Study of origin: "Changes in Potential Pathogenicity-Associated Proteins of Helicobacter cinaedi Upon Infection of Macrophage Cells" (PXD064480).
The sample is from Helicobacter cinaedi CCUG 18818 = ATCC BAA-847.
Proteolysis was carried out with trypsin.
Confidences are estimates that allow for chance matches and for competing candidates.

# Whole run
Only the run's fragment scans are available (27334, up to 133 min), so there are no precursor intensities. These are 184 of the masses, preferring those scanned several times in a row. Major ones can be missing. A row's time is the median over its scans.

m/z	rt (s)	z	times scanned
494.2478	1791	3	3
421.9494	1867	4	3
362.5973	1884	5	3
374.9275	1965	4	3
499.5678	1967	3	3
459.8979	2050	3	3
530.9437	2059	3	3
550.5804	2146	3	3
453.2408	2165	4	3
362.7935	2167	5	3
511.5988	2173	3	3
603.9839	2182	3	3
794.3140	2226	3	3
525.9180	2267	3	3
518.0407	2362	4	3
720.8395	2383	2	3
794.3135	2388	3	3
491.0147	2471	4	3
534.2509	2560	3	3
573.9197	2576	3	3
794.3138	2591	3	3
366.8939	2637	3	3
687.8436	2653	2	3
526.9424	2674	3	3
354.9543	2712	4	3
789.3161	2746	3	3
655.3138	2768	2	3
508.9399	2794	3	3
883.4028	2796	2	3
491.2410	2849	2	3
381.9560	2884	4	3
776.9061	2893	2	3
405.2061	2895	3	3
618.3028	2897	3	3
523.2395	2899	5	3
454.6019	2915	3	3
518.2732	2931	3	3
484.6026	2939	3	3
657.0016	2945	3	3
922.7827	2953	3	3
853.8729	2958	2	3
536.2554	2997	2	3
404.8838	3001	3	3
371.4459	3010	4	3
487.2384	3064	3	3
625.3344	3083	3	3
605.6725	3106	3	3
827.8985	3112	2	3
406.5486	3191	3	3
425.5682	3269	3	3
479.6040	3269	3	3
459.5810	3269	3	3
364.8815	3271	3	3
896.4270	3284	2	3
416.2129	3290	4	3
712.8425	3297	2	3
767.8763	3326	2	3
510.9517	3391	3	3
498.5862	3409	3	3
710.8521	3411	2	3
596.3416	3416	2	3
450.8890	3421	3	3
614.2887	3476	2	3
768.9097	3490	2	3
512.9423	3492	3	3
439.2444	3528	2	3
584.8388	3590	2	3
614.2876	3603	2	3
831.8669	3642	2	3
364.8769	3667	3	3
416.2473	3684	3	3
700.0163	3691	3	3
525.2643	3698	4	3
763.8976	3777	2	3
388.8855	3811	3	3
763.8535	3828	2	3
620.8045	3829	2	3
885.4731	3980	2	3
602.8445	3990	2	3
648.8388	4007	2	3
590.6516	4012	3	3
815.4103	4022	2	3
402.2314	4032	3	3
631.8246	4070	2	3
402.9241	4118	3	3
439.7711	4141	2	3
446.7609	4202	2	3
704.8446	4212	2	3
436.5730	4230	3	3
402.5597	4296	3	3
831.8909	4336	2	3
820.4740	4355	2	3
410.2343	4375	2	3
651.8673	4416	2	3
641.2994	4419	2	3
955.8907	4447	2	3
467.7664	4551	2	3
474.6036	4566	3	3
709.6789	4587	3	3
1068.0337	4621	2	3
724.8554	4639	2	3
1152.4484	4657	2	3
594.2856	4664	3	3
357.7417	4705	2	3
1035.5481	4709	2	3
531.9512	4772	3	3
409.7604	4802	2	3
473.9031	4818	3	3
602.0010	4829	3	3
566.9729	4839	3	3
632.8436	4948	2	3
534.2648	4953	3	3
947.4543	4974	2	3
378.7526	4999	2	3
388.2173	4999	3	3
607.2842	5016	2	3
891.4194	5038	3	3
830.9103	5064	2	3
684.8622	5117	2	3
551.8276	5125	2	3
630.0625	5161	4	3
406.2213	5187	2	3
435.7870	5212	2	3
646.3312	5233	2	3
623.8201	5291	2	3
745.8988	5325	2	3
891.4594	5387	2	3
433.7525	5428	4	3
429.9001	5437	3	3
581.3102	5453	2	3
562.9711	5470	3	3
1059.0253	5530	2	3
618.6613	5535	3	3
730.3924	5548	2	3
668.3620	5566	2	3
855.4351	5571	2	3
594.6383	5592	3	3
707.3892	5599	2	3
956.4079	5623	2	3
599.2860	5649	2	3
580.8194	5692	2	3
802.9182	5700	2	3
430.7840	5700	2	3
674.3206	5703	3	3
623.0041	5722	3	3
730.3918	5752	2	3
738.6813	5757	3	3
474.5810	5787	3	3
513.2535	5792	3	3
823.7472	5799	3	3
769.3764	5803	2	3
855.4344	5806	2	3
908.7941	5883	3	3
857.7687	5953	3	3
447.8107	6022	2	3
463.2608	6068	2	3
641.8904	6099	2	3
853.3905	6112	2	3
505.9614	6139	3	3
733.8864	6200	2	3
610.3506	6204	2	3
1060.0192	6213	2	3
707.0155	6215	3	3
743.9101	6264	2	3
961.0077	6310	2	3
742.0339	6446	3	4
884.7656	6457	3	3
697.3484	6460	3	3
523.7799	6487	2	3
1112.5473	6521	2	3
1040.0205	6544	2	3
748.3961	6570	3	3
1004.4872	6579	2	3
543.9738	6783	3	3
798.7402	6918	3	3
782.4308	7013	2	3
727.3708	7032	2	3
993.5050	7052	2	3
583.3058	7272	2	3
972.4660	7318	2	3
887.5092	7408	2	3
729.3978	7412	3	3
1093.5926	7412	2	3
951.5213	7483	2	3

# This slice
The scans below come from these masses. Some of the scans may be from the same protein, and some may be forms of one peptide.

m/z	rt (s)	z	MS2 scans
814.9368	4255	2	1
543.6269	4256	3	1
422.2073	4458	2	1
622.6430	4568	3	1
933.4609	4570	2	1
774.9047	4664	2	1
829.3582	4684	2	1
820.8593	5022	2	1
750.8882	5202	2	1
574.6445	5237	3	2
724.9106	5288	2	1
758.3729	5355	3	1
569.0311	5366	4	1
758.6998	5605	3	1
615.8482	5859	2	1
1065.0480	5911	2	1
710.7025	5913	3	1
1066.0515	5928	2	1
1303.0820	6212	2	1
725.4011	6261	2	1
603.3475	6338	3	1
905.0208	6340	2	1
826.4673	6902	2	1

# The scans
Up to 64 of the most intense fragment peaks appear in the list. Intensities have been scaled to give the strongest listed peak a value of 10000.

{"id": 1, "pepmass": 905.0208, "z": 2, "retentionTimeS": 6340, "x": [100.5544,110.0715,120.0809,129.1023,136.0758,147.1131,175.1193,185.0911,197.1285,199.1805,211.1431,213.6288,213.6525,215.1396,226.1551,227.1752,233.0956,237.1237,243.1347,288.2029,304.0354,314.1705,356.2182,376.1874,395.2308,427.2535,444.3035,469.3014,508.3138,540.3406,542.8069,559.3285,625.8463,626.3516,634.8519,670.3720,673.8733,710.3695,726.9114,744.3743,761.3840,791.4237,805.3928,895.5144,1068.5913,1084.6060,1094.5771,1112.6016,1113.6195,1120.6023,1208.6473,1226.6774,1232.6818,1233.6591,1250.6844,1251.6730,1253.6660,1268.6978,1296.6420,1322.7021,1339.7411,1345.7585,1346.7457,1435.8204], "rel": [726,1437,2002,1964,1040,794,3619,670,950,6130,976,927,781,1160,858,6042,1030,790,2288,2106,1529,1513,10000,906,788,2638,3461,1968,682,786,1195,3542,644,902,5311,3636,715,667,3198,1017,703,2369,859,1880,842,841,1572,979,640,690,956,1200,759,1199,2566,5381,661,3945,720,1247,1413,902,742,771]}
Labelled peaks: 175.12 (y1), 185.09 (PS internal), 199.18 (a2), 211.14 (PL internal), 215.14 (IE-CO internal), 227.18 (b2), 243.13 (IE internal), 314.17 (EIA internal), 356.22 (b3), 395.23 (PSPL internal), 427.25 (IEIA internal), 444.30 (y3), 469.30 (b4), 508.31 (PSPLI internal), 540.34 (b5), 542.81 (y9²⁺), 559.33 (y4), 625.85 (y11-H2O²⁺), 626.35 (y11-H2O²⁺ iso1), 634.85 (y11²⁺), 670.37 (y12²⁺), 726.91 (y13²⁺), 744.37 (y6-NH3), 761.38 (y6), 791.42 (y14²⁺), 895.51 (parent-H2O²⁺), 1084.61 (y9), 1250.68 (y11-H2O), 1251.67 (y11-NH3), 1268.70 (y11), 1322.70 (y12-NH3), 1339.74 (y12)
Best candidate: LIEIAPSPLISDDLRR picked at isotope +1
ID confidence: 98%
Also possible: none in contention

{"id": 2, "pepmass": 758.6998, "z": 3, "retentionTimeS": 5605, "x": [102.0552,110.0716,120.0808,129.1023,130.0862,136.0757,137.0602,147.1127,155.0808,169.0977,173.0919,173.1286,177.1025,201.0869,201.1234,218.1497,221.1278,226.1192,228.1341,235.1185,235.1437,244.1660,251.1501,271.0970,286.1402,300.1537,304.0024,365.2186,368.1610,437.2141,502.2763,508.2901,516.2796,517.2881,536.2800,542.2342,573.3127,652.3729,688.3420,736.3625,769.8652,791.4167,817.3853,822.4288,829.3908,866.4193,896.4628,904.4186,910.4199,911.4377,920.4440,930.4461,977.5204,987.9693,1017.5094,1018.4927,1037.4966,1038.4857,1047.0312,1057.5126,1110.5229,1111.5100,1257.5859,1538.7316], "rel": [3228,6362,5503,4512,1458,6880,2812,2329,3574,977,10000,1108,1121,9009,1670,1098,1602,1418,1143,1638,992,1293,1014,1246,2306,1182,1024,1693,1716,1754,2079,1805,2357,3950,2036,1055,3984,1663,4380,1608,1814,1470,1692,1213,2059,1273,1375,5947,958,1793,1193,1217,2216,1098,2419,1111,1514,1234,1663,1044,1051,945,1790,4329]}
Labelled peaks: 102.06 (immonium E), 110.07 (immonium H), 120.08 (immonium F), 129.10 (y1-H2O), 130.09 (y1-NH3), 136.08 (immonium Y), 147.11 (y1), 155.08 (PG internal), 173.09 (a2), 201.09 (b2), 201.12 (y2-NH3), 218.15 (y2), 235.12 (HP internal), 251.15 (IH internal), 286.14 (VDA internal), 300.15 (b3), 365.22 (y3), 368.16 (YGF internal), 437.21 (DAIH internal), 502.28 (y4), 573.31 (y5), 688.34 (y6), 736.36 (b7), 769.87 (y14²⁺), 817.39 (y7), 829.39 (y15-H2O²⁺), 904.42 (y8), 930.45 (y17²⁺), 987.97 (y18²⁺), 1017.51 (y9), 1037.50 (y19²⁺), 1110.52 (b11), 1257.59 (b12), 1538.73 (y14)
Best candidate: AEVDAIHPGYGFLSEN[Deamidated]AHFAK
ID confidence: 99%
Also possible: none in contention

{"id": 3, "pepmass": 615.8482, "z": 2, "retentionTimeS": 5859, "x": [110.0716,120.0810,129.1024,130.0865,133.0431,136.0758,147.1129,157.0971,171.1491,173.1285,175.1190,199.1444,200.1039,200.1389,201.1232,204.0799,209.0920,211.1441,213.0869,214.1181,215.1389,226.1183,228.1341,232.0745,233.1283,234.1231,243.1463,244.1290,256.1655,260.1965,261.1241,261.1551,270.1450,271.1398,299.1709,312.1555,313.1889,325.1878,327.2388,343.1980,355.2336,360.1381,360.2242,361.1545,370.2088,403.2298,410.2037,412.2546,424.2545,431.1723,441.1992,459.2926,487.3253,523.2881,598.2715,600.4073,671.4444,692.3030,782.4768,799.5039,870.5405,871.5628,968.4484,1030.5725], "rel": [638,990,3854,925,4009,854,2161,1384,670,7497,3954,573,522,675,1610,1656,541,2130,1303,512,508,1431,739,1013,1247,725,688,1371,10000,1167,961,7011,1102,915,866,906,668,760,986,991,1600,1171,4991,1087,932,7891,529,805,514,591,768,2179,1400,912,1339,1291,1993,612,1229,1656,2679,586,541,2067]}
Labelled peaks: 129.10 (y1-H2O), 130.09 (y1-NH3), 133.04 (immonium C(cam)), 147.11 (y1), 173.13 (a2), 201.12 (b2), 260.20 (y2), 271.14 (AQA internal), 299.17 (ALN internal), 313.19 (QAL internal), 361.15 (b3), 412.25 (ALNI internal), 431.17 (C[Carbamidomethyl]AQA internal), 487.33 (y4), 600.41 (y5), 671.44 (y6), 782.48 (y7-NH3), 799.50 (y7), 870.54 (y8), 1030.57 (y9)
Best candidate: SLC[Carbamidomethyl]AQALNILK
ID confidence: 99%
Also possible: none in contention

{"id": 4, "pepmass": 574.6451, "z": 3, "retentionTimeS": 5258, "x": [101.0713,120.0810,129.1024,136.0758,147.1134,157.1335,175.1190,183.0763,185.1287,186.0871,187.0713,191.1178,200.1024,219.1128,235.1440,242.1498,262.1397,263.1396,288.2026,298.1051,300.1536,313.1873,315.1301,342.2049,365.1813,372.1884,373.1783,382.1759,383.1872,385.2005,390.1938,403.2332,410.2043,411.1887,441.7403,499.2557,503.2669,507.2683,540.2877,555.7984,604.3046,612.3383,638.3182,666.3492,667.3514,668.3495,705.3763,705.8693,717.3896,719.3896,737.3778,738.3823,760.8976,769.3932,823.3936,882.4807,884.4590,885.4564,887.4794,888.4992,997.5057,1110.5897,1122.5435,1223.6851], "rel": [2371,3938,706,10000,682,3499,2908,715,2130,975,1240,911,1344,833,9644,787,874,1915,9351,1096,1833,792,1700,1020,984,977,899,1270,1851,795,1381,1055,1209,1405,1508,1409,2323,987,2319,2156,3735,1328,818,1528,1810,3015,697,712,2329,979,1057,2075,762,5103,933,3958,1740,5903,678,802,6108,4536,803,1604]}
Labelled peaks: 101.07 (immonium Q), 157.13 (a2), 175.12 (y1), 185.13 (b2), 186.09 (QG internal), 187.07 (GE internal), 200.10 (AQ internal), 262.14 (y4-NH3²⁺), 288.20 (y2), 300.15 (GEI internal), 313.19 (b3), 315.13 (QGE internal), 342.20 (ILD internal), 385.20 (y6²⁺), 403.23 (y3), 441.74 (y7²⁺), 499.26 (b5), 540.29 (y4), 555.80 (y9²⁺), 612.34 (b6), 668.35 (y5), 705.38 (y12²⁺), 760.90 (y13-NH3²⁺), 769.39 (y6), 882.48 (y7), 997.51 (y8), 1110.59 (y9), 1223.69 (y10)
Best candidate: IAQGEILDLTQHDIR
ID confidence: 99%
Also possible: none in contention
Looks chimeric with: YVFAYLQDK, 2+, precursor 573.80. Ions: 147.11 (y1), 263.14 (b2), 410.20 (b3), 666.35 (y5), 737.38 (y6), 885.46 (b7)

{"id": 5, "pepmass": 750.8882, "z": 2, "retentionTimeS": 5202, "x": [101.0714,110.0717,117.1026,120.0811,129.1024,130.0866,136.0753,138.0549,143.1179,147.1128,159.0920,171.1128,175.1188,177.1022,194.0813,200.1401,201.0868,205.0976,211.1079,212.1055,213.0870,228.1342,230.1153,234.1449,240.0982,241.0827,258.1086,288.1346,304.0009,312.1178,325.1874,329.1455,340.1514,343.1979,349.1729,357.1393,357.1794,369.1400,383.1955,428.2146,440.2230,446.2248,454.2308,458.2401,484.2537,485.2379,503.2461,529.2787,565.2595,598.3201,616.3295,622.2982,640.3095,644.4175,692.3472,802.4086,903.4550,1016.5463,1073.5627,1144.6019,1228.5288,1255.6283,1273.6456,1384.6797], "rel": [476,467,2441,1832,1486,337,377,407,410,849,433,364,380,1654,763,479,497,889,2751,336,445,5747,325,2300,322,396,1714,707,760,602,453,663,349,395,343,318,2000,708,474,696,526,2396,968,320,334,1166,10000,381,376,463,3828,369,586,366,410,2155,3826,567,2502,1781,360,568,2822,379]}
Labelled peaks: 101.07 (immonium Q), 129.10 (y1-H2O), 130.09 (y1-NH3), 143.12 (GI-CO internal), 147.11 (y1), 159.09 (immonium W), 171.11 (GI internal), 200.14 (a2), 201.09 (EA internal), 211.11 (b2-NH3), 213.09 (PD internal), 228.13 (b2), 230.12 (QE-CO internal), 234.14 (y2), 240.10 (QE-H2O internal), 258.11 (QE internal), 288.13 (TW internal), 329.15 (QEA internal), 340.15 (b3-NH3), 343.20 (AGIT internal), 349.17 (y3), 357.14 (GPDS internal), 357.18 (b3), 383.20 (IGPD internal), 428.21 (b4), 446.22 (y4), 458.24 (GITW internal), 485.24 (b5), 503.25 (y5), 598.32 (b6), 616.33 (y6), 692.35 (y13-H2O²⁺), 802.41 (y7), 903.46 (y8), 1016.55 (y9), 1073.56 (y10), 1144.60 (y11), 1255.63 (y12-H2O), 1273.65 (y12), 1384.68 (y13-NH3)
Best candidate: VQEAGITWIGPDSK
ID confidence: 99%
Also possible: none in contention

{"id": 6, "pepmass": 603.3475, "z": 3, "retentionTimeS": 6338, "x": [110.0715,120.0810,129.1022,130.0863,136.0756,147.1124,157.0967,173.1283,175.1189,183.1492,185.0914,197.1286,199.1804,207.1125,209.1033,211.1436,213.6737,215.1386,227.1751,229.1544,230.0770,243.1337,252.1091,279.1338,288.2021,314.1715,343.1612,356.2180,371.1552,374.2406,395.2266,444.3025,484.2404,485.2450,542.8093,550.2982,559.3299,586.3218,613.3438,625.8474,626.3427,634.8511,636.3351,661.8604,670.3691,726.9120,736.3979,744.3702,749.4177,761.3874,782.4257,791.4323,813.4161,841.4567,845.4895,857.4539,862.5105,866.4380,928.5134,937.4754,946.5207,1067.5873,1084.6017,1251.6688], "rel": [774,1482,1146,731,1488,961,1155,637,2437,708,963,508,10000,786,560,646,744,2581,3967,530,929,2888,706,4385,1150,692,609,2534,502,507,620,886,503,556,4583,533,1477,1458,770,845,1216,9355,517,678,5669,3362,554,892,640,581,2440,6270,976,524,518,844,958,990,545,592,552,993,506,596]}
Labelled peaks: 157.10 (PS-CO internal), 175.12 (y1), 183.15 (PL-CO internal), 185.09 (PS internal), 199.18 (a2), 211.14 (PL internal), 215.14 (IE-CO internal), 227.18 (b2), 243.13 (IE internal), 314.17 (EIA internal), 356.22 (b3), 395.23 (PSPL internal), 444.30 (y3), 542.81 (y9²⁺), 559.33 (y4), 586.32 (y10²⁺), 625.85 (y11-H2O²⁺), 626.34 (y11-NH3²⁺), 634.85 (y11²⁺), 661.86 (y12-NH3²⁺), 670.37 (y12²⁺), 726.91 (y13²⁺), 761.39 (y6), 782.43 (y14-H2O²⁺), 791.43 (y14²⁺), 857.45 (y7-NH3), 1067.59 (y9-NH3), 1084.60 (y9), 1251.67 (y11-NH3)
Best candidate: LIEIAPSPLISDDLRR
ID confidence: 99%
Also possible: none in contention

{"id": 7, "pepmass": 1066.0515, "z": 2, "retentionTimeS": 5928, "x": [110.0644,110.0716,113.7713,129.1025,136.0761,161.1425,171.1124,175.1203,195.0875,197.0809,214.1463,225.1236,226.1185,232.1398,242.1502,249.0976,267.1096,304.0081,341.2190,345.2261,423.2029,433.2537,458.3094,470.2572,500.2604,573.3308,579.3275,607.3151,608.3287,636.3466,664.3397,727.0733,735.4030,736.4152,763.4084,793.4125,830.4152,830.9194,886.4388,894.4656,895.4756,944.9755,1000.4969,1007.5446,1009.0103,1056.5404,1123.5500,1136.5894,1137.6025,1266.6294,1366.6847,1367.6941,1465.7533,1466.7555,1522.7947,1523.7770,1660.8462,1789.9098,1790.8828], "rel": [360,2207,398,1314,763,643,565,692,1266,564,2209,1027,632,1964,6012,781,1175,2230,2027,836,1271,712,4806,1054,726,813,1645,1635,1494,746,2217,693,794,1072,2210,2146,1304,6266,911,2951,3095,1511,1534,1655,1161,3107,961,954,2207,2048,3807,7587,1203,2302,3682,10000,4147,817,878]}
Labelled peaks: 110.07 (immonium H), 136.08 (immonium Y), 171.11 (IG internal), 175.12 (y1), 195.09 (HG internal), 225.12 (b2-NH3), 232.14 (y2), 242.15 (b2), 249.10 (EH-H2O internal), 267.11 (EH internal), 341.22 (b3), 345.23 (y3), 458.31 (y4), 470.26 (b4), 573.33 (y5), 579.33 (a5), 607.32 (b5), 636.35 (a6), 664.34 (b6), 763.41 (b7), 793.41 (y7), 830.42 (y15²⁺), 830.92 (y15²⁺ iso1), 886.44 (y16-NH3²⁺), 894.47 (y8), 895.48 (y8 iso1), 1007.54 (y9), 1056.54 (parent-NH3²⁺), 1136.59 (y10), 1137.60 (y10 iso1), 1366.68 (y12), 1367.69 (y12 iso1), 1465.75 (y13), 1466.76 (y13 iso1), 1522.79 (y14)
Best candidate: IQVEHGVTEEITGYDLIGR picked at isotope +2
ID confidence: 99%
Also possible: none in contention

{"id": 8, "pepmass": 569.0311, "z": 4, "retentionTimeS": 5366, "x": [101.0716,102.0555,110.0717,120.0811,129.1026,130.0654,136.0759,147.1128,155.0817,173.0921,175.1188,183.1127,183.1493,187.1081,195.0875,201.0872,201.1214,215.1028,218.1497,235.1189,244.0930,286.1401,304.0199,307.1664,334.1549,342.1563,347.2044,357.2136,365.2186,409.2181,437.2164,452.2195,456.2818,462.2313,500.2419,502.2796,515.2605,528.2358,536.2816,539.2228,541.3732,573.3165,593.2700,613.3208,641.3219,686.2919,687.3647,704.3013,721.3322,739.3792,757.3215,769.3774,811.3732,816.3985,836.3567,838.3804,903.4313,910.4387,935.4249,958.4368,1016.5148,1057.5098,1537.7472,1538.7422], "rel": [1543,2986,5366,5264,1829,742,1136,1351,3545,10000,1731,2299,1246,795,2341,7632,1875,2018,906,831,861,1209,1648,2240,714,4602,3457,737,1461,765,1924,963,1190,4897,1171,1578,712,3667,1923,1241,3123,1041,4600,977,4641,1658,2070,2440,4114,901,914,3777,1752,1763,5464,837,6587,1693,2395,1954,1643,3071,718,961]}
Relative to scan 2, the neutral mass is about 0.98 Da lighter. Recurring here: scan 2's b2, y1, y2, y3, y4 and y5. Moved by the same mass: scan 2's y6 to 687.36, y7 to 816.40, y8 to 903.43, y9 to 1016.51, y14 to 1537.75.
Labelled peaks: 102.06 (immonium E), 110.07 (immonium H), 120.08 (immonium F), 129.10 (y1-H2O), 136.08 (immonium Y), 147.11 (y1), 173.09 (a2), 183.11 (y3²⁺), 201.09 (b2), 201.12 (y2-NH3), 218.15 (y2), 286.14 (VDA internal), 365.22 (y3), 437.22 (DAIH internal), 452.22 (y8²⁺), 502.28 (y4), 573.32 (y5), 687.36 (y6), 769.38 (y14²⁺), 816.40 (y7), 903.43 (y8), 1016.51 (y9), 1537.75 (y14), 1538.74 (y14 iso1)
Best candidate: AEVDAIHPGYGFLSENAHFAK
ID confidence: 99%
Also possible: none in contention
Looks chimeric with: GHFWIQVDQMDTAR, 3+, precursor 568.60. Ions: 175.12 (y1), 195.09 (b2), 342.16 (b3), 347.20 (y3), 462.23 (y4), 528.24 (b4), 593.27 (y5), 641.32 (b5), 721.33 (y6), 836.36 (y7), 935.42 (y8)

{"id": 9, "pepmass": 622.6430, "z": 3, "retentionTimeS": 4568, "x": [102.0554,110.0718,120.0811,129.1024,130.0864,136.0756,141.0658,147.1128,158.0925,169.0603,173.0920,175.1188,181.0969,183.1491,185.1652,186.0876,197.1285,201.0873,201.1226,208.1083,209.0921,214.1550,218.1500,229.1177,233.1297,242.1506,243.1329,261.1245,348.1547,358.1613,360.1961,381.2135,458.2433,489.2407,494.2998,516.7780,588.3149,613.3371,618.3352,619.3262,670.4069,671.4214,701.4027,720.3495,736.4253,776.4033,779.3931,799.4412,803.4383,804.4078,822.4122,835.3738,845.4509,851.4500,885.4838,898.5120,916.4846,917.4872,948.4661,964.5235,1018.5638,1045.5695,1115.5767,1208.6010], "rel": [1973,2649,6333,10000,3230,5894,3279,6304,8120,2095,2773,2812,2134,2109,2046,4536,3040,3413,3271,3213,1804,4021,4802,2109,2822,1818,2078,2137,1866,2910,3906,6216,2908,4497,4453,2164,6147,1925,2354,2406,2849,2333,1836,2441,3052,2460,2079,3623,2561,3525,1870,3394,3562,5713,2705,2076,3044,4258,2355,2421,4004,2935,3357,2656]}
Labelled peaks: 102.06 (immonium E), 129.10 (y1-H2O), 130.09 (y1-NH3), 136.08 (immonium Y), 147.11 (y1), 158.09 (a2), 169.06 (b2-NH3), 186.09 (b2), 201.12 (y2-NH3), 218.15 (y2), 358.16 (DEL internal), 381.21 (y3), 494.30 (y4), 736.43 (y6), 776.40 (y13²⁺), 851.45 (y7), 1208.60 (y10)
Best candidate: NAESQKDELDIEIYAK
ID confidence: 99%
Also possible: none in contention
Looks chimeric with: QILGSHIAQAGSLVEANR, 3+, precursor 622.01. Ions: 175.12 (y1), 242.15 (b2), 360.20 (y3), 489.24 (y4), 845.45 (y8), 916.48 (y9), 1115.58 (y11)

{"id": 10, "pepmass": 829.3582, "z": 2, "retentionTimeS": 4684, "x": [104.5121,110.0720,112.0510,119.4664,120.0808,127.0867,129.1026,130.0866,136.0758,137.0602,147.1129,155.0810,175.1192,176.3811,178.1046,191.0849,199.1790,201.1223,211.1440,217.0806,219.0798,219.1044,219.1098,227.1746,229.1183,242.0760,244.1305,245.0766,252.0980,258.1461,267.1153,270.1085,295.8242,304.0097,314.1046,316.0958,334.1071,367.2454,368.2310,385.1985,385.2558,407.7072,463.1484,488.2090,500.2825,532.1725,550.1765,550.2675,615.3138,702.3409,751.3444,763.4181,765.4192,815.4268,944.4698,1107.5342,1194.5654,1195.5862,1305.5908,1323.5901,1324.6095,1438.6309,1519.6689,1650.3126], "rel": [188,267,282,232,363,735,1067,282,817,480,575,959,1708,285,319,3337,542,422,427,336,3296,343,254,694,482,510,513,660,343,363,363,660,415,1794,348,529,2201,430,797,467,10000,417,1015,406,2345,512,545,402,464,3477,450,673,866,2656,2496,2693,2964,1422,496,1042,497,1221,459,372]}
Labelled peaks: 136.08 (immonium Y), 155.08 (b2-CH4SO), 175.12 (y1), 191.08 (a2), 201.12 (IS internal), 211.14 (PL internal), 217.08 (ES internal), 219.08 (b2), 245.08 (DE internal), 270.11 (b3-CH4SO), 316.10 (b3-H2O), 334.11 (b3), 367.25 (y3-H2O), 368.23 (y3-NH3), 385.26 (y3), 463.15 (b4), 500.28 (y4), 532.17 (b5-H2O), 550.18 (b5), 615.31 (y5), 702.34 (y6), 815.43 (y7), 944.47 (y8), 1107.53 (y9), 1194.57 (y10), 1305.59 (y11-H2O), 1438.63 (y12)
Best candidate: M[Oxidation]ADESYEISDDPLR picked at isotope +1
ID confidence: 99%
Also possible: none in contention

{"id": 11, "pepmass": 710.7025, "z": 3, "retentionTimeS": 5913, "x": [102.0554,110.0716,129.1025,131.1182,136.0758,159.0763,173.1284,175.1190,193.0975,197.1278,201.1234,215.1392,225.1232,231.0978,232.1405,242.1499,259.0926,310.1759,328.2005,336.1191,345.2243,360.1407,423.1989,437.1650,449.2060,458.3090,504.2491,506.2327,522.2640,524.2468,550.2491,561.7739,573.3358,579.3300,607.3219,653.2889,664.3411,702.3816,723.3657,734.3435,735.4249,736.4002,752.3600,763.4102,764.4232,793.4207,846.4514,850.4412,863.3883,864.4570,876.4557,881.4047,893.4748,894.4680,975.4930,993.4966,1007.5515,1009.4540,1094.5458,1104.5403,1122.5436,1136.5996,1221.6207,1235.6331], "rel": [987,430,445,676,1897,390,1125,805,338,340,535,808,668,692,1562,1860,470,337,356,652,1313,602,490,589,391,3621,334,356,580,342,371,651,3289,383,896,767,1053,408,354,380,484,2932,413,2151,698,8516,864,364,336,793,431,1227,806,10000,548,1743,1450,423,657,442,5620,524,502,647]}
Labelled peaks: 102.06 (immonium E), 110.07 (immonium H), 136.08 (immonium Y), 159.08 (TG internal), 173.13 (VT-CO internal), 175.12 (y1), 197.13 (IT-H2O internal), 201.12 (VT internal), 215.14 (IT internal), 225.12 (b2-NH3), 231.10 (TE internal), 232.14 (y2), 242.15 (b2), 259.09 (EE internal), 328.20 (y3-NH3), 336.12 (GYD internal), 345.22 (y3), 360.14 (TEE internal), 423.20 (VEHG internal), 437.17 (TGYD internal), 449.21 (GYDL internal), 458.31 (y4), 561.77 (b10²⁺), 573.34 (y5), 607.32 (b5), 664.34 (b6), 736.40 (y6), 763.41 (b7), 793.42 (y7), 846.45 (b8-H2O), 864.46 (b8), 876.46 (y8-H2O), 894.47 (y8), 975.49 (b9-H2O), 993.50 (b9), 1007.55 (y9), 1094.55 (a10), 1104.54 (b10-H2O), 1122.54 (b10), 1136.60 (y10), 1235.63 (b11)
Best candidate: IQVEHGVTEEITGYDLIGR picked at isotope +1
ID confidence: 99%
Also possible: none in contention

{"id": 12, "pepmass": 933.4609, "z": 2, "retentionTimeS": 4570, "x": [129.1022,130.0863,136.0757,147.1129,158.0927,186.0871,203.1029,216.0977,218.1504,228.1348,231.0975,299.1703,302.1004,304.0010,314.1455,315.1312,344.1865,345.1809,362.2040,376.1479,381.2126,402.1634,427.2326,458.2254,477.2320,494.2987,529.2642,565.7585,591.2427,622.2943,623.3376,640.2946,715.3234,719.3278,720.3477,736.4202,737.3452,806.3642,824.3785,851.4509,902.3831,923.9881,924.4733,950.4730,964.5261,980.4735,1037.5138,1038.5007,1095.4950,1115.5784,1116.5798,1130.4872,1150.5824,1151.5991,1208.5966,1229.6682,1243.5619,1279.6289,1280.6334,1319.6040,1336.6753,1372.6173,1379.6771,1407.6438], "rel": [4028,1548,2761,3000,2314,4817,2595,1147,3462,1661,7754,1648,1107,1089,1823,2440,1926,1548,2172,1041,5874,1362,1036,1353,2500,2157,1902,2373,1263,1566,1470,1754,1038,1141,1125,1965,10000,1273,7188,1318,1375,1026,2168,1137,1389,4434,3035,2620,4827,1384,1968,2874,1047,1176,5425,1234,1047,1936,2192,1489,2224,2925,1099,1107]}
The same neutral mass as scan 9, at another charge and at about the same time. The peaks in common include scan 9's b2, y1, y2, y3, y4, y6, y7 and y10.
Labelled peaks: 129.10 (y1-H2O), 130.09 (y1-NH3), 136.08 (immonium Y), 147.11 (y1), 158.09 (a2), 186.09 (b2), 218.15 (y2), 315.13 (b3), 381.21 (y3), 402.16 (b4), 477.23 (EIYA internal), 494.30 (y4), 565.76 (b10²⁺), 622.29 (b11²⁺), 623.34 (y5), 640.29 (b6-H2O), 736.42 (y6), 851.45 (y7), 902.38 (b8), 964.53 (y8), 1130.49 (b10), 1208.60 (y10), 1243.56 (b11), 1336.68 (y11), 1372.62 (b12)
Best candidate: NAESQKDELDIEIYAK
ID confidence: 99%
Also possible: none in contention

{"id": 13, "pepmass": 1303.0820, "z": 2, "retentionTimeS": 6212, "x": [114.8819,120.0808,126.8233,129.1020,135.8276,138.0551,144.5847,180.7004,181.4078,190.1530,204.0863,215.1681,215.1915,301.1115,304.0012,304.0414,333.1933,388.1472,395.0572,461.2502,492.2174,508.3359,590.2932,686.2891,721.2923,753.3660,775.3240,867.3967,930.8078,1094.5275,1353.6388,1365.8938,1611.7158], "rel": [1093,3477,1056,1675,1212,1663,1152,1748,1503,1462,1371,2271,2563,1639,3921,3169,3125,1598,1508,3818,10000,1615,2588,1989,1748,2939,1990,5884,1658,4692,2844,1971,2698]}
Labelled peaks: 120.08 (immonium F), 129.10 (y1-H2O), 333.19 (y2), 388.15 (SGQD internal), 461.25 (y4), 590.29 (y5), 753.37 (y6), 775.32 (b8), 867.40 (y7), 1094.53 (y9), 1353.64 (y11)
Best candidate: TSGQDSQAAFEQC[Carbamidomethyl]VNINYEGAWK picked at isotope +2
ID confidence: 90%
Also possible: none in contention

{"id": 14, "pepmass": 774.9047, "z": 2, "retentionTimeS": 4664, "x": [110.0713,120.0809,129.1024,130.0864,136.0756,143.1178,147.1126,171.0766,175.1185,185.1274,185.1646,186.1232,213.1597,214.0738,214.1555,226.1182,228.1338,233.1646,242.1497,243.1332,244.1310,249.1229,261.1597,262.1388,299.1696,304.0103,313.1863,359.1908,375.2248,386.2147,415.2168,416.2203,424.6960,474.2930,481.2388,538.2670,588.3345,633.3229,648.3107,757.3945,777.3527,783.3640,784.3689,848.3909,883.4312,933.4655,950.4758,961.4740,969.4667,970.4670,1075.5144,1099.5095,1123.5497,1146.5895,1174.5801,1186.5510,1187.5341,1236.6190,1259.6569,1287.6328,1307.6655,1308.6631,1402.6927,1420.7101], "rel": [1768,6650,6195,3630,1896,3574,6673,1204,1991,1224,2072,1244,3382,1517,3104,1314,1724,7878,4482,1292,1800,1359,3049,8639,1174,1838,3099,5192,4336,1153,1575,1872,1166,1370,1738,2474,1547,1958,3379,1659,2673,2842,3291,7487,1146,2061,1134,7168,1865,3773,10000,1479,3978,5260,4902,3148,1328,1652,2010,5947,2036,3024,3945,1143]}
Labelled peaks: 120.08 (immonium F), 129.10 (y1-H2O), 130.09 (y1-NH3), 147.11 (y1), 185.13 (AI internal), 185.16 (VL-CO internal), 213.16 (VL internal), 228.13 (IN internal), 244.13 (y2-H2O), 262.14 (y2), 299.17 (AIN internal), 375.22 (y3), 386.21 (b3), 424.70 (b7²⁺), 474.29 (y4), 481.24 (b8²⁺), 538.27 (b9²⁺), 588.33 (y5), 648.31 (b5), 777.35 (b6), 848.39 (b7), 961.47 (b8), 1075.51 (b9), 1146.59 (a10), 1174.58 (b10), 1402.69 (b12)
Best candidate: TQRFDEAINVLDK
ID confidence: 99%
Also possible: none in contention

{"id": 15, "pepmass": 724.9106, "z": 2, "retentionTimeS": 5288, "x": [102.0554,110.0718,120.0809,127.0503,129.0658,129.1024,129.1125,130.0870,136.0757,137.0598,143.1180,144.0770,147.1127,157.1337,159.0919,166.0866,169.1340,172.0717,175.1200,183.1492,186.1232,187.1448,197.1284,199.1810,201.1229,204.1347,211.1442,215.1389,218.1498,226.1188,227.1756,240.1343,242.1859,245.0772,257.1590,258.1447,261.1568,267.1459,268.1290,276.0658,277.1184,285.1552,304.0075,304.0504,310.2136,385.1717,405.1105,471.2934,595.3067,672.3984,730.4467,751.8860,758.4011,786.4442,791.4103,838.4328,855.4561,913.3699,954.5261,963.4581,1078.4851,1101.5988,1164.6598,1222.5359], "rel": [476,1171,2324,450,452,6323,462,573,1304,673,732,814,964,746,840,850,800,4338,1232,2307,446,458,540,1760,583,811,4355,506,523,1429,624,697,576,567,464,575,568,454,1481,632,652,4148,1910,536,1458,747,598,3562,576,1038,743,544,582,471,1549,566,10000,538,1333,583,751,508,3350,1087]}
Labelled peaks: 102.06 (immonium E), 129.10 (y1-H2O), 130.09 (y1-NH3), 144.08 (a2), 147.11 (y1), 172.07 (b2), 257.16 (a3), 261.16 (y2), 267.15 (b3-H2O), 268.13 (b3-NH3), 285.16 (b3), 310.21 (PIV internal), 385.17 (PGTE internal), 471.29 (y4), 595.31 (PGTEPL internal), 758.40 (y7), 838.43 (y8-NH3), 855.46 (y8), 954.53 (y9), 1164.66 (y11)
Best candidate: NGIPIVPGTEPLNK
ID confidence: 99%
Also possible: none in contention

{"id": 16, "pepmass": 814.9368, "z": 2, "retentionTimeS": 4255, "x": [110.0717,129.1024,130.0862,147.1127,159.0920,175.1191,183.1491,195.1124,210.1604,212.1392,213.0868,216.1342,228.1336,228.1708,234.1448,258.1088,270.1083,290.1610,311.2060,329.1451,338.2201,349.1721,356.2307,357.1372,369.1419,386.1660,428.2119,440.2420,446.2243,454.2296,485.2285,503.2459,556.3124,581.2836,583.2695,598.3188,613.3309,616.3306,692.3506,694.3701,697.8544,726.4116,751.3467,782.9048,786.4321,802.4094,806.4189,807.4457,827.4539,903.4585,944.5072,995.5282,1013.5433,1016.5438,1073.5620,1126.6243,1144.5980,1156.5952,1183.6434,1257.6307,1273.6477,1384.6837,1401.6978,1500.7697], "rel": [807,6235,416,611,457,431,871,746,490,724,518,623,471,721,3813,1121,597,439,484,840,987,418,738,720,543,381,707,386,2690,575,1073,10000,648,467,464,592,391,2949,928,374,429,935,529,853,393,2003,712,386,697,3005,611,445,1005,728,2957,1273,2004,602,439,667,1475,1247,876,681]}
Relative to scan 5, the neutral mass is about 128.10 Da heavier. Recurring here: scan 5's y5, y6, y7, y8, y9, y10, y11 and y12. Shifted by that mass: scan 5's b2 to 356.23 (b3 here), b4 to 556.31 (b5 here), b5 to 613.33 (b6 here), b6 to 726.41 (b7 here).
Labelled peaks: 129.10 (y1-H2O), 130.09 (y1-NH3), 147.11 (y1), 159.09 (immonium W), 210.16 (b2-H2O), 213.09 (PD internal), 216.13 (y2-H2O), 228.13 (VQ internal), 228.17 (b2), 234.14 (y2), 258.11 (QE internal), 270.11 (GPD internal), 329.15 (QEA internal), 338.22 (b3-H2O), 349.17 (y3), 356.23 (b3), 386.17 (QEAG internal), 428.21 (y4-H2O), 446.22 (y4), 503.25 (y5), 556.31 (b5), 598.32 (y6-H2O), 613.33 (b6), 616.33 (y6), 692.35 (y13-H2O²⁺), 726.41 (b7), 802.41 (y7), 806.42 (parent-NH3²⁺), 903.46 (y8), 995.53 (b9-H2O), 1013.54 (b9), 1016.54 (y9), 1073.56 (y10), 1126.62 (b10), 1144.60 (y11), 1183.64 (b11), 1273.65 (y12), 1384.68 (y13-NH3), 1401.70 (y13), 1500.77 (y14)
Best candidate: KVQEAGITWIGPDSK
ID confidence: 99%
Also possible: none in contention

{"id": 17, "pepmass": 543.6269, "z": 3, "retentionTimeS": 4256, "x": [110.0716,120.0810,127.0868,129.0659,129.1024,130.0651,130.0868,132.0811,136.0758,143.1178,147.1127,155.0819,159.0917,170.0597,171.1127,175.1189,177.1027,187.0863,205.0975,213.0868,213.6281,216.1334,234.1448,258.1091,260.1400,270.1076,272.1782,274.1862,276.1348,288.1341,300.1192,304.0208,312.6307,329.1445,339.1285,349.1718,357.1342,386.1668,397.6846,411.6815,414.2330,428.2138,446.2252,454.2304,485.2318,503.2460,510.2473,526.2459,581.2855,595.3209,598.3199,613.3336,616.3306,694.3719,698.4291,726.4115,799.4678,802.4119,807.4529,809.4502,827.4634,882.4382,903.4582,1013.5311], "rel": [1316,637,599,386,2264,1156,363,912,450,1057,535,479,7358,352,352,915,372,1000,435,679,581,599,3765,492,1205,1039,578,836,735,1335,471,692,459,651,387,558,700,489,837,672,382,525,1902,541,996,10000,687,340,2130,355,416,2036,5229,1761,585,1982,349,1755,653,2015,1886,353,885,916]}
The same neutral mass as scan 16, at another charge and at about the same time. Recurring here: that scan's y1, y2, y3, y4, y5, y6, y7 and y8.
Labelled peaks: 127.09 (GP-CO internal), 129.07 (AG internal), 129.10 (y1-H2O), 130.09 (y1-NH3), 147.11 (y1), 155.08 (GP internal), 159.09 (immonium W), 213.09 (PD internal), 216.13 (y2-H2O), 234.14 (y2), 258.11 (QE internal), 260.14 (TW-CO internal), 270.11 (GPD internal), 288.13 (TW internal), 300.12 (PDS internal), 329.14 (QEA internal), 349.17 (y3), 386.17 (QEAG internal), 414.23 (b8²⁺), 428.21 (y4-H2O), 446.23 (y4), 485.23 (y5-H2O), 503.25 (y5), 595.32 (b6-H2O), 598.32 (y6-H2O), 613.33 (b6), 616.33 (y6), 726.41 (b7), 799.47 (a8), 802.41 (y7), 809.45 (b8-H2O), 827.46 (b8), 903.46 (y8)
Best candidate: KVQEAGITWIGPDSK
ID confidence: 99%
Also possible: none in contention
Looks chimeric with: GIHTM[Oxidation]EHLIAGFMR, 3+, precursor 543.61. Ions: 171.11 (b2), 175.12 (y1), 510.25 (y4), 581.29 (y5), 694.37 (y6), 807.45 (y7)

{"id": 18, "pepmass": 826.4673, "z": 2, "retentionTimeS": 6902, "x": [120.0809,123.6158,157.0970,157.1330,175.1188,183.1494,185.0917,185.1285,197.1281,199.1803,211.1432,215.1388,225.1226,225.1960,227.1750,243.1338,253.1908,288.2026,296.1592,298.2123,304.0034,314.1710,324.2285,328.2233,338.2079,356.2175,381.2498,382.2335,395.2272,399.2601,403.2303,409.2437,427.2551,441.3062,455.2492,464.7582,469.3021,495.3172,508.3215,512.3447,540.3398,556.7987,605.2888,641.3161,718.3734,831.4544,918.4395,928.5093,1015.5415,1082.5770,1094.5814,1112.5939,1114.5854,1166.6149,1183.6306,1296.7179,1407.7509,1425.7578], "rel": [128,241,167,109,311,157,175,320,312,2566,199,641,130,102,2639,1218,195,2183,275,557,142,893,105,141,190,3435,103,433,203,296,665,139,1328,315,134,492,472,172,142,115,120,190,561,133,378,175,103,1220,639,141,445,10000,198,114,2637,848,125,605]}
Relative to scan 6, this peptide measures about 156.10 Da lighter. Recurring here: scan 6's b2, b3 and y1. Shifted by that mass, divided by the ion's charge: scan 6's y3 to 288.20 (y2 here), y4 to 403.23 (y3 here), y6 to 605.29 (y5 here), y9 to 928.51 (y8 here), y9²⁺ to 464.76 (y8²⁺ here).
Labelled peaks: 157.10 (PS-CO internal), 157.13 (IA-CO internal), 175.12 (y1), 183.15 (PL-CO internal), 185.09 (PS internal), 185.13 (IA internal), 199.18 (a2), 211.14 (PL internal), 215.14 (IE-CO internal), 225.12 (IE-H2O internal), 227.18 (b2), 243.13 (IE internal), 288.20 (y2), 296.16 (EIA-H2O internal), 314.17 (EIA internal), 324.23 (PLI internal), 328.22 (a3), 338.21 (b3-H2O), 356.22 (b3), 395.23 (PSPL internal), 403.23 (y3), 427.26 (IEIA internal), 441.31 (a4), 464.76 (y8²⁺), 469.30 (b4), 512.34 (a5), 540.34 (b5), 556.80 (y10²⁺), 605.29 (y5), 641.32 (PLISDD internal), 718.37 (y6), 831.45 (y7), 928.51 (y8), 1015.54 (y9), 1094.58 (y10-H2O), 1112.59 (y10), 1166.61 (y11-NH3), 1183.63 (y11), 1296.72 (y12), 1407.75 (y13-H2O), 1425.76 (y13)
Best candidate: LIEIAPSPLISDDLR
ID confidence: 99%
Also possible: none in contention

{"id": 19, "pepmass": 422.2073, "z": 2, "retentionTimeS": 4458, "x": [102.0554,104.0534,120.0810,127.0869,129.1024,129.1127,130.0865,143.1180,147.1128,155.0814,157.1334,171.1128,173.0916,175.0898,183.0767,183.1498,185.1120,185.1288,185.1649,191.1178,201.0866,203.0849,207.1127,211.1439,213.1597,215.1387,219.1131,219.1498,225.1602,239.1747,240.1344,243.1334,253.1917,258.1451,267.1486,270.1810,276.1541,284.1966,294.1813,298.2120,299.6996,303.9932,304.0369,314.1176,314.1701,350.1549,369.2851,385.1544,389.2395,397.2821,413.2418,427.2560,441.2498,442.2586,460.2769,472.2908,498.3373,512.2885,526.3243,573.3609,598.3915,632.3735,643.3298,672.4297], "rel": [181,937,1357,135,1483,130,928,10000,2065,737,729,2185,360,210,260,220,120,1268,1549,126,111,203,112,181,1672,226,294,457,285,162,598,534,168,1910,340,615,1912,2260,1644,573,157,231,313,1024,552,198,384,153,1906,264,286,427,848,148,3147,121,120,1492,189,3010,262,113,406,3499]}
Labelled peaks: 102.06 (a1), 104.05 (immonium M), 120.08 (immonium F), 129.10 (y1-H2O), 130.09 (y1-NH3), 147.11 (y1), 173.09 (a2), 183.08 (b2-H2O), 201.09 (b2), 294.18 (y2), 314.12 (b3-H2O), 350.15 (MAF internal), 385.15 (b4-H2O), 441.25 (y3), 512.29 (y4), 643.33 (y5)
Best candidate: EAMAFFK
ID confidence: 99%
Also possible: none in contention
Looks chimeric with: GIVLALEK, 2+, precursor 421.77. Ions: 171.11 (b2), 270.18 (b3), 276.15 (y2), 389.24 (y3), 460.28 (y4), 573.36 (y5), 672.43 (y6)

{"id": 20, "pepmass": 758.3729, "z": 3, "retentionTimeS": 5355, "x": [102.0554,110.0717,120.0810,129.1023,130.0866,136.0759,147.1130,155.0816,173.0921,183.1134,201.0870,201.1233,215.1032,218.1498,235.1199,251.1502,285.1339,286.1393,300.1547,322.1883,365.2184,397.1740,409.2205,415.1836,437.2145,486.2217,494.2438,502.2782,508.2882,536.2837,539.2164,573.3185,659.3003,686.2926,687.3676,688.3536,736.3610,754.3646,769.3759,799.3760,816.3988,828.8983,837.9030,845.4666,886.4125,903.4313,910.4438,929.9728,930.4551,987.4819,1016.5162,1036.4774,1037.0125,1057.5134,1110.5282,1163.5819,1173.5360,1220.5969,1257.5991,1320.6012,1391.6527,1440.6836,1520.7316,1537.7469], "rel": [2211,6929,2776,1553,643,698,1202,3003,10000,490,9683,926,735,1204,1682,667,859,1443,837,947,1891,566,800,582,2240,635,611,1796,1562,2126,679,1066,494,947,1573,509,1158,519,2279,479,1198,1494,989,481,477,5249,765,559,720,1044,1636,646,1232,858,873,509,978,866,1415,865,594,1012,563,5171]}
The same neutral mass as scan 8, at another charge and at about the same time. Shared peaks include that scan's y4, y5, y6, y7, y8, y9, y14 and y14²⁺.
Labelled peaks: 102.06 (immonium E), 110.07 (immonium H), 120.08 (immonium F), 129.10 (y1-H2O), 130.09 (y1-NH3), 136.08 (immonium Y), 147.11 (y1), 155.08 (PG internal), 173.09 (a2), 183.11 (y3²⁺), 201.09 (b2), 201.12 (y2-NH3), 215.10 (VD internal), 218.15 (y2), 235.12 (HP internal), 251.15 (IH internal), 285.13 (HF internal), 286.14 (VDA internal), 300.15 (b3), 322.19 (AIH internal), 365.22 (y3), 397.17 (b4-H2O), 415.18 (b4), 437.21 (DAIH internal), 486.22 (b5), 502.28 (y4), 573.32 (y5), 687.37 (y6), 736.36 (b7), 769.38 (y14²⁺), 799.38 (y7-NH3), 816.40 (y7), 828.90 (y15-H2O²⁺), 837.90 (y15²⁺), 886.41 (b17²⁺), 903.43 (y8), 929.97 (y17²⁺), 987.48 (y18²⁺), 1016.52 (y9), 1037.01 (y19²⁺), 1110.53 (b11), 1163.58 (y10), 1220.60 (y11), 1257.60 (b12), 1440.68 (y13), 1520.73 (y14-NH3), 1537.75 (y14)
Best candidate: AEVDAIHPGYGFLSENAHFAK
ID confidence: 99%
Also possible: none in contention

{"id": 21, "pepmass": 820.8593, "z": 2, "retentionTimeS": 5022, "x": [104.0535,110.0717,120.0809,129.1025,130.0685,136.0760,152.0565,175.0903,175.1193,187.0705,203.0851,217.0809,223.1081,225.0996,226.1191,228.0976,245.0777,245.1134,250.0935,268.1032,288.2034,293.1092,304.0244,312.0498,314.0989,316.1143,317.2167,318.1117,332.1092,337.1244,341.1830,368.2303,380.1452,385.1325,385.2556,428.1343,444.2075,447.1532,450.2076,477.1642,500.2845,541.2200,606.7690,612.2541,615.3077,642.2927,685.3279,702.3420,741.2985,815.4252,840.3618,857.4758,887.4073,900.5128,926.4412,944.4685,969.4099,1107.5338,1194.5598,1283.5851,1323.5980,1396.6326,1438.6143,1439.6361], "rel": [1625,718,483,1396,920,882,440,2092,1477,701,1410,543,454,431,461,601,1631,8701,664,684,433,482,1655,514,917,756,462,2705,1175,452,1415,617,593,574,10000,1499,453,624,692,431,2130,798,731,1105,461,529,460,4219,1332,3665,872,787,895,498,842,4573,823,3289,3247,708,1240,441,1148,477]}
Labelled peaks: 104.05 (immonium M), 136.08 (immonium Y), 175.09 (a2), 175.12 (y1), 187.07 (AD internal), 203.09 (b2), 217.08 (ES internal), 245.08 (DE internal), 288.20 (y2), 314.10 (DES-H2O internal), 316.11 (ADE internal), 318.11 (b3), 332.11 (DES internal), 368.23 (y3-NH3), 380.15 (ESY internal), 385.26 (y3), 447.15 (b4), 500.28 (y4), 615.31 (y5), 702.34 (y6), 815.43 (y7), 944.47 (y8), 1107.53 (y9), 1194.56 (y10), 1323.60 (y11), 1438.61 (y12)
Best candidate: MADESYEISDDPLR
ID confidence: 99%
Also possible: none in contention

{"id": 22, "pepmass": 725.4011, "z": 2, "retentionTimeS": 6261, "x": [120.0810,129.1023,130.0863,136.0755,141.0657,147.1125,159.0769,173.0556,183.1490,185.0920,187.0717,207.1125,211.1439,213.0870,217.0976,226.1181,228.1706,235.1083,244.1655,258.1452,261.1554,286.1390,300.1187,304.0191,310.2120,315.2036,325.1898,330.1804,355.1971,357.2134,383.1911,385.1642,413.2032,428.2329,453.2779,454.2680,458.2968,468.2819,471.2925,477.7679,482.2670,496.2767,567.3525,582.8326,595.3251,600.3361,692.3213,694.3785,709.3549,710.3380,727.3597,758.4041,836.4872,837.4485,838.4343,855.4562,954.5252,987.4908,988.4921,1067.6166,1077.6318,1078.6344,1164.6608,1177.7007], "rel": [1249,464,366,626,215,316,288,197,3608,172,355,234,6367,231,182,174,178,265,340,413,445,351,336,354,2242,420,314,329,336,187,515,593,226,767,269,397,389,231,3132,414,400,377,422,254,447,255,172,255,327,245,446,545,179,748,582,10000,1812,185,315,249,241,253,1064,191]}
Relative to scan 15, the neutral mass is about 0.98 Da heavier. The peaks in common include that scan's y1, y2, y4, y7, y8, y9 and y11. Moved by the same mass: that scan's b2 to 173.06, b3 to 286.14.
Labelled peaks: 129.10 (y1-H2O), 130.09 (y1-NH3), 141.07 (GT-H2O internal), 147.11 (y1), 159.08 (GT internal), 173.06 (b2), 183.15 (IP-CO internal), 211.14 (IP internal), 258.15 (a3), 261.16 (y2), 286.14 (b3), 310.21 (PIV internal), 325.19 (PLN internal), 355.20 (a4), 357.21 (y3-NH3), 383.19 (b4), 428.23 (y8²⁺), 454.27 (y4-NH3), 468.28 (a5), 471.29 (y4), 477.77 (y9²⁺), 496.28 (b5), 582.83 (y11²⁺), 600.34 (y5), 758.40 (y7), 837.45 (y8-H2O), 838.43 (y8-NH3), 855.46 (y8), 954.53 (y9), 1067.62 (y10), 1164.66 (y11)
Best candidate: N[Deamidated]GIPIVPGTEPLNK
ID confidence: 98%
Also possible: none in contention

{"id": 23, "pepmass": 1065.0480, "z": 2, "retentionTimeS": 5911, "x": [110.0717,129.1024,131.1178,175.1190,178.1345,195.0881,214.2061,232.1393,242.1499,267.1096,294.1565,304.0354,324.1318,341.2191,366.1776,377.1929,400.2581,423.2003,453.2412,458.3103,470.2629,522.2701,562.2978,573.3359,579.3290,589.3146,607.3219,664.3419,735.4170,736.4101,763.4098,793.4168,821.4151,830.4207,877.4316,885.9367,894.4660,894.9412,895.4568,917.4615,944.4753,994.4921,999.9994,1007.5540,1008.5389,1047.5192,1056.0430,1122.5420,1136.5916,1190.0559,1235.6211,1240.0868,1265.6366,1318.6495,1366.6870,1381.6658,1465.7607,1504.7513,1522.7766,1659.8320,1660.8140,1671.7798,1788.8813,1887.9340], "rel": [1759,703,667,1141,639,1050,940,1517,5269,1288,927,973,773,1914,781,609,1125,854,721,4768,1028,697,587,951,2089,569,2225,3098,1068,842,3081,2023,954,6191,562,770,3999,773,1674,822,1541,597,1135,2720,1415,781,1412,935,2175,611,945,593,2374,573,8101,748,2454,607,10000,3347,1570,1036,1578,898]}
Labelled peaks: 110.07 (immonium H), 175.12 (y1), 195.09 (HG internal), 232.14 (y2), 242.15 (b2), 267.11 (EH internal), 294.16 (HGV internal), 324.13 (EHG internal), 341.22 (b3), 366.18 (VEH internal), 423.20 (VEHG internal), 453.24 (b4-NH3), 458.31 (y4), 470.26 (b4), 573.34 (y5), 579.33 (a5), 589.31 (b5-H2O), 607.32 (b5), 664.34 (b6), 735.42 (a7), 763.41 (b7), 793.42 (y7), 821.42 (y15-H2O²⁺), 830.42 (y15²⁺), 877.43 (y8-NH3), 885.94 (y16-H2O²⁺), 894.47 (y8), 894.94 (y16²⁺), 944.48 (y17²⁺), 1000.00 (y18-NH3²⁺), 1007.55 (y9), 1056.04 (parent-H2O²⁺), 1122.54 (b10), 1136.59 (y10), 1235.62 (b11), 1265.64 (y11), 1318.65 (b12-H2O), 1366.69 (y12), 1465.76 (y13), 1504.75 (y14-H2O), 1522.78 (y14), 1659.83 (y15), 1671.78 (b15), 1788.88 (y16), 1887.93 (y17)
Best candidate: IQVEHGVTEEITGYDLIGR
ID confidence: 99%
Also possible: none in contention

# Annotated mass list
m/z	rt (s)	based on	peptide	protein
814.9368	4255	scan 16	KVQEAGITWIGPDSK	Biotin carboxylase (A0AAI8MIS0)
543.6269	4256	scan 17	KVQEAGITWIGPDSK	Biotin carboxylase (A0AAI8MIS0)
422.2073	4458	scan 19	EAMAFFK	Biotin carboxylase (A0AAI8MIS0)
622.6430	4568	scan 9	NAESQKDELDIEIYAK	Tetratricopeptide repeat protein (A0ABN0BA97)
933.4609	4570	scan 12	NAESQKDELDIEIYAK	Tetratricopeptide repeat protein (A0ABN0BA97)
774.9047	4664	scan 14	TQRFDEAINVLDK	Tetratricopeptide repeat protein (A0ABN0BA97)
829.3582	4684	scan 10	M[Oxidation]ADESYEISDDPLR picked at isotope +1	Biotin carboxylase (A0AAI8MIS0)
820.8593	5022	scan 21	MADESYEISDDPLR	Biotin carboxylase (A0AAI8MIS0)
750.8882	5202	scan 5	VQEAGITWIGPDSK	Biotin carboxylase (A0AAI8MIS0)
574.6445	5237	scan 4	IAQGEILDLTQHDIR	Biotin carboxylase (A0AAI8MIS0)
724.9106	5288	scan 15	NGIPIVPGTEPLNK	Biotin carboxylase (A0AAI8MIS0)
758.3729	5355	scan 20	AEVDAIHPGYGFLSENAHFAK	Biotin carboxylase (A0AAI8MIS0)
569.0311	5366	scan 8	AEVDAIHPGYGFLSENAHFAK	Biotin carboxylase (A0AAI8MIS0)
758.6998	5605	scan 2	AEVDAIHPGYGFLSEN[Deamidated]AHFAK	Biotin carboxylase (A0AAI8MIS0)
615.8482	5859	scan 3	SLC[Carbamidomethyl]AQALNILK	Tetratricopeptide repeat protein (A0ABN0BA97)
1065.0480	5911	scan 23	IQVEHGVTEEITGYDLIGR	Biotin carboxylase (A0AAI8MIS0)
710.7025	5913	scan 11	IQVEHGVTEEITGYDLIGR picked at isotope +1	Biotin carboxylase (A0AAI8MIS0)
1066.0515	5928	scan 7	IQVEHGVTEEITGYDLIGR picked at isotope +2	Biotin carboxylase (A0AAI8MIS0)
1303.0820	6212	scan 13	TSGQDSQAAFEQC[Carbamidomethyl]VNINYEGAWK picked at isotope +2	Tetratricopeptide repeat protein (A0ABN0BA97)
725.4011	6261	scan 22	N[Deamidated]GIPIVPGTEPLNK	Biotin carboxylase (A0AAI8MIS0)
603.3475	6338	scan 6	LIEIAPSPLISDDLRR	Biotin carboxylase (A0AAI8MIS0)
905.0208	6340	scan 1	LIEIAPSPLISDDLRR picked at isotope +1	Biotin carboxylase (A0AAI8MIS0)
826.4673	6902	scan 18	LIEIAPSPLISDDLR	Biotin carboxylase (A0AAI8MIS0)

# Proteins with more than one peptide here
- Scans 1, 2, 4, 5, 6, 7, 8, 10, 11, 15, 16, 17, 18, 19, 20, 21, 22 and 23: 10 peptides of Biotin carboxylase (HCBAA847_1014, A0AAI8MIS0). These scans cover residues 44-57, 72-107, 125-138, 187-193, 238-253, 293-311 and 315-329 of its 474 residues.
- Scans 3, 9, 12, 13 and 14: 4 peptides of Tetratricopeptide repeat protein (HCCG_01003, A0ABN0BA97). These scans cover residues 671-686, 715-727 and 751-784 of its 786 residues.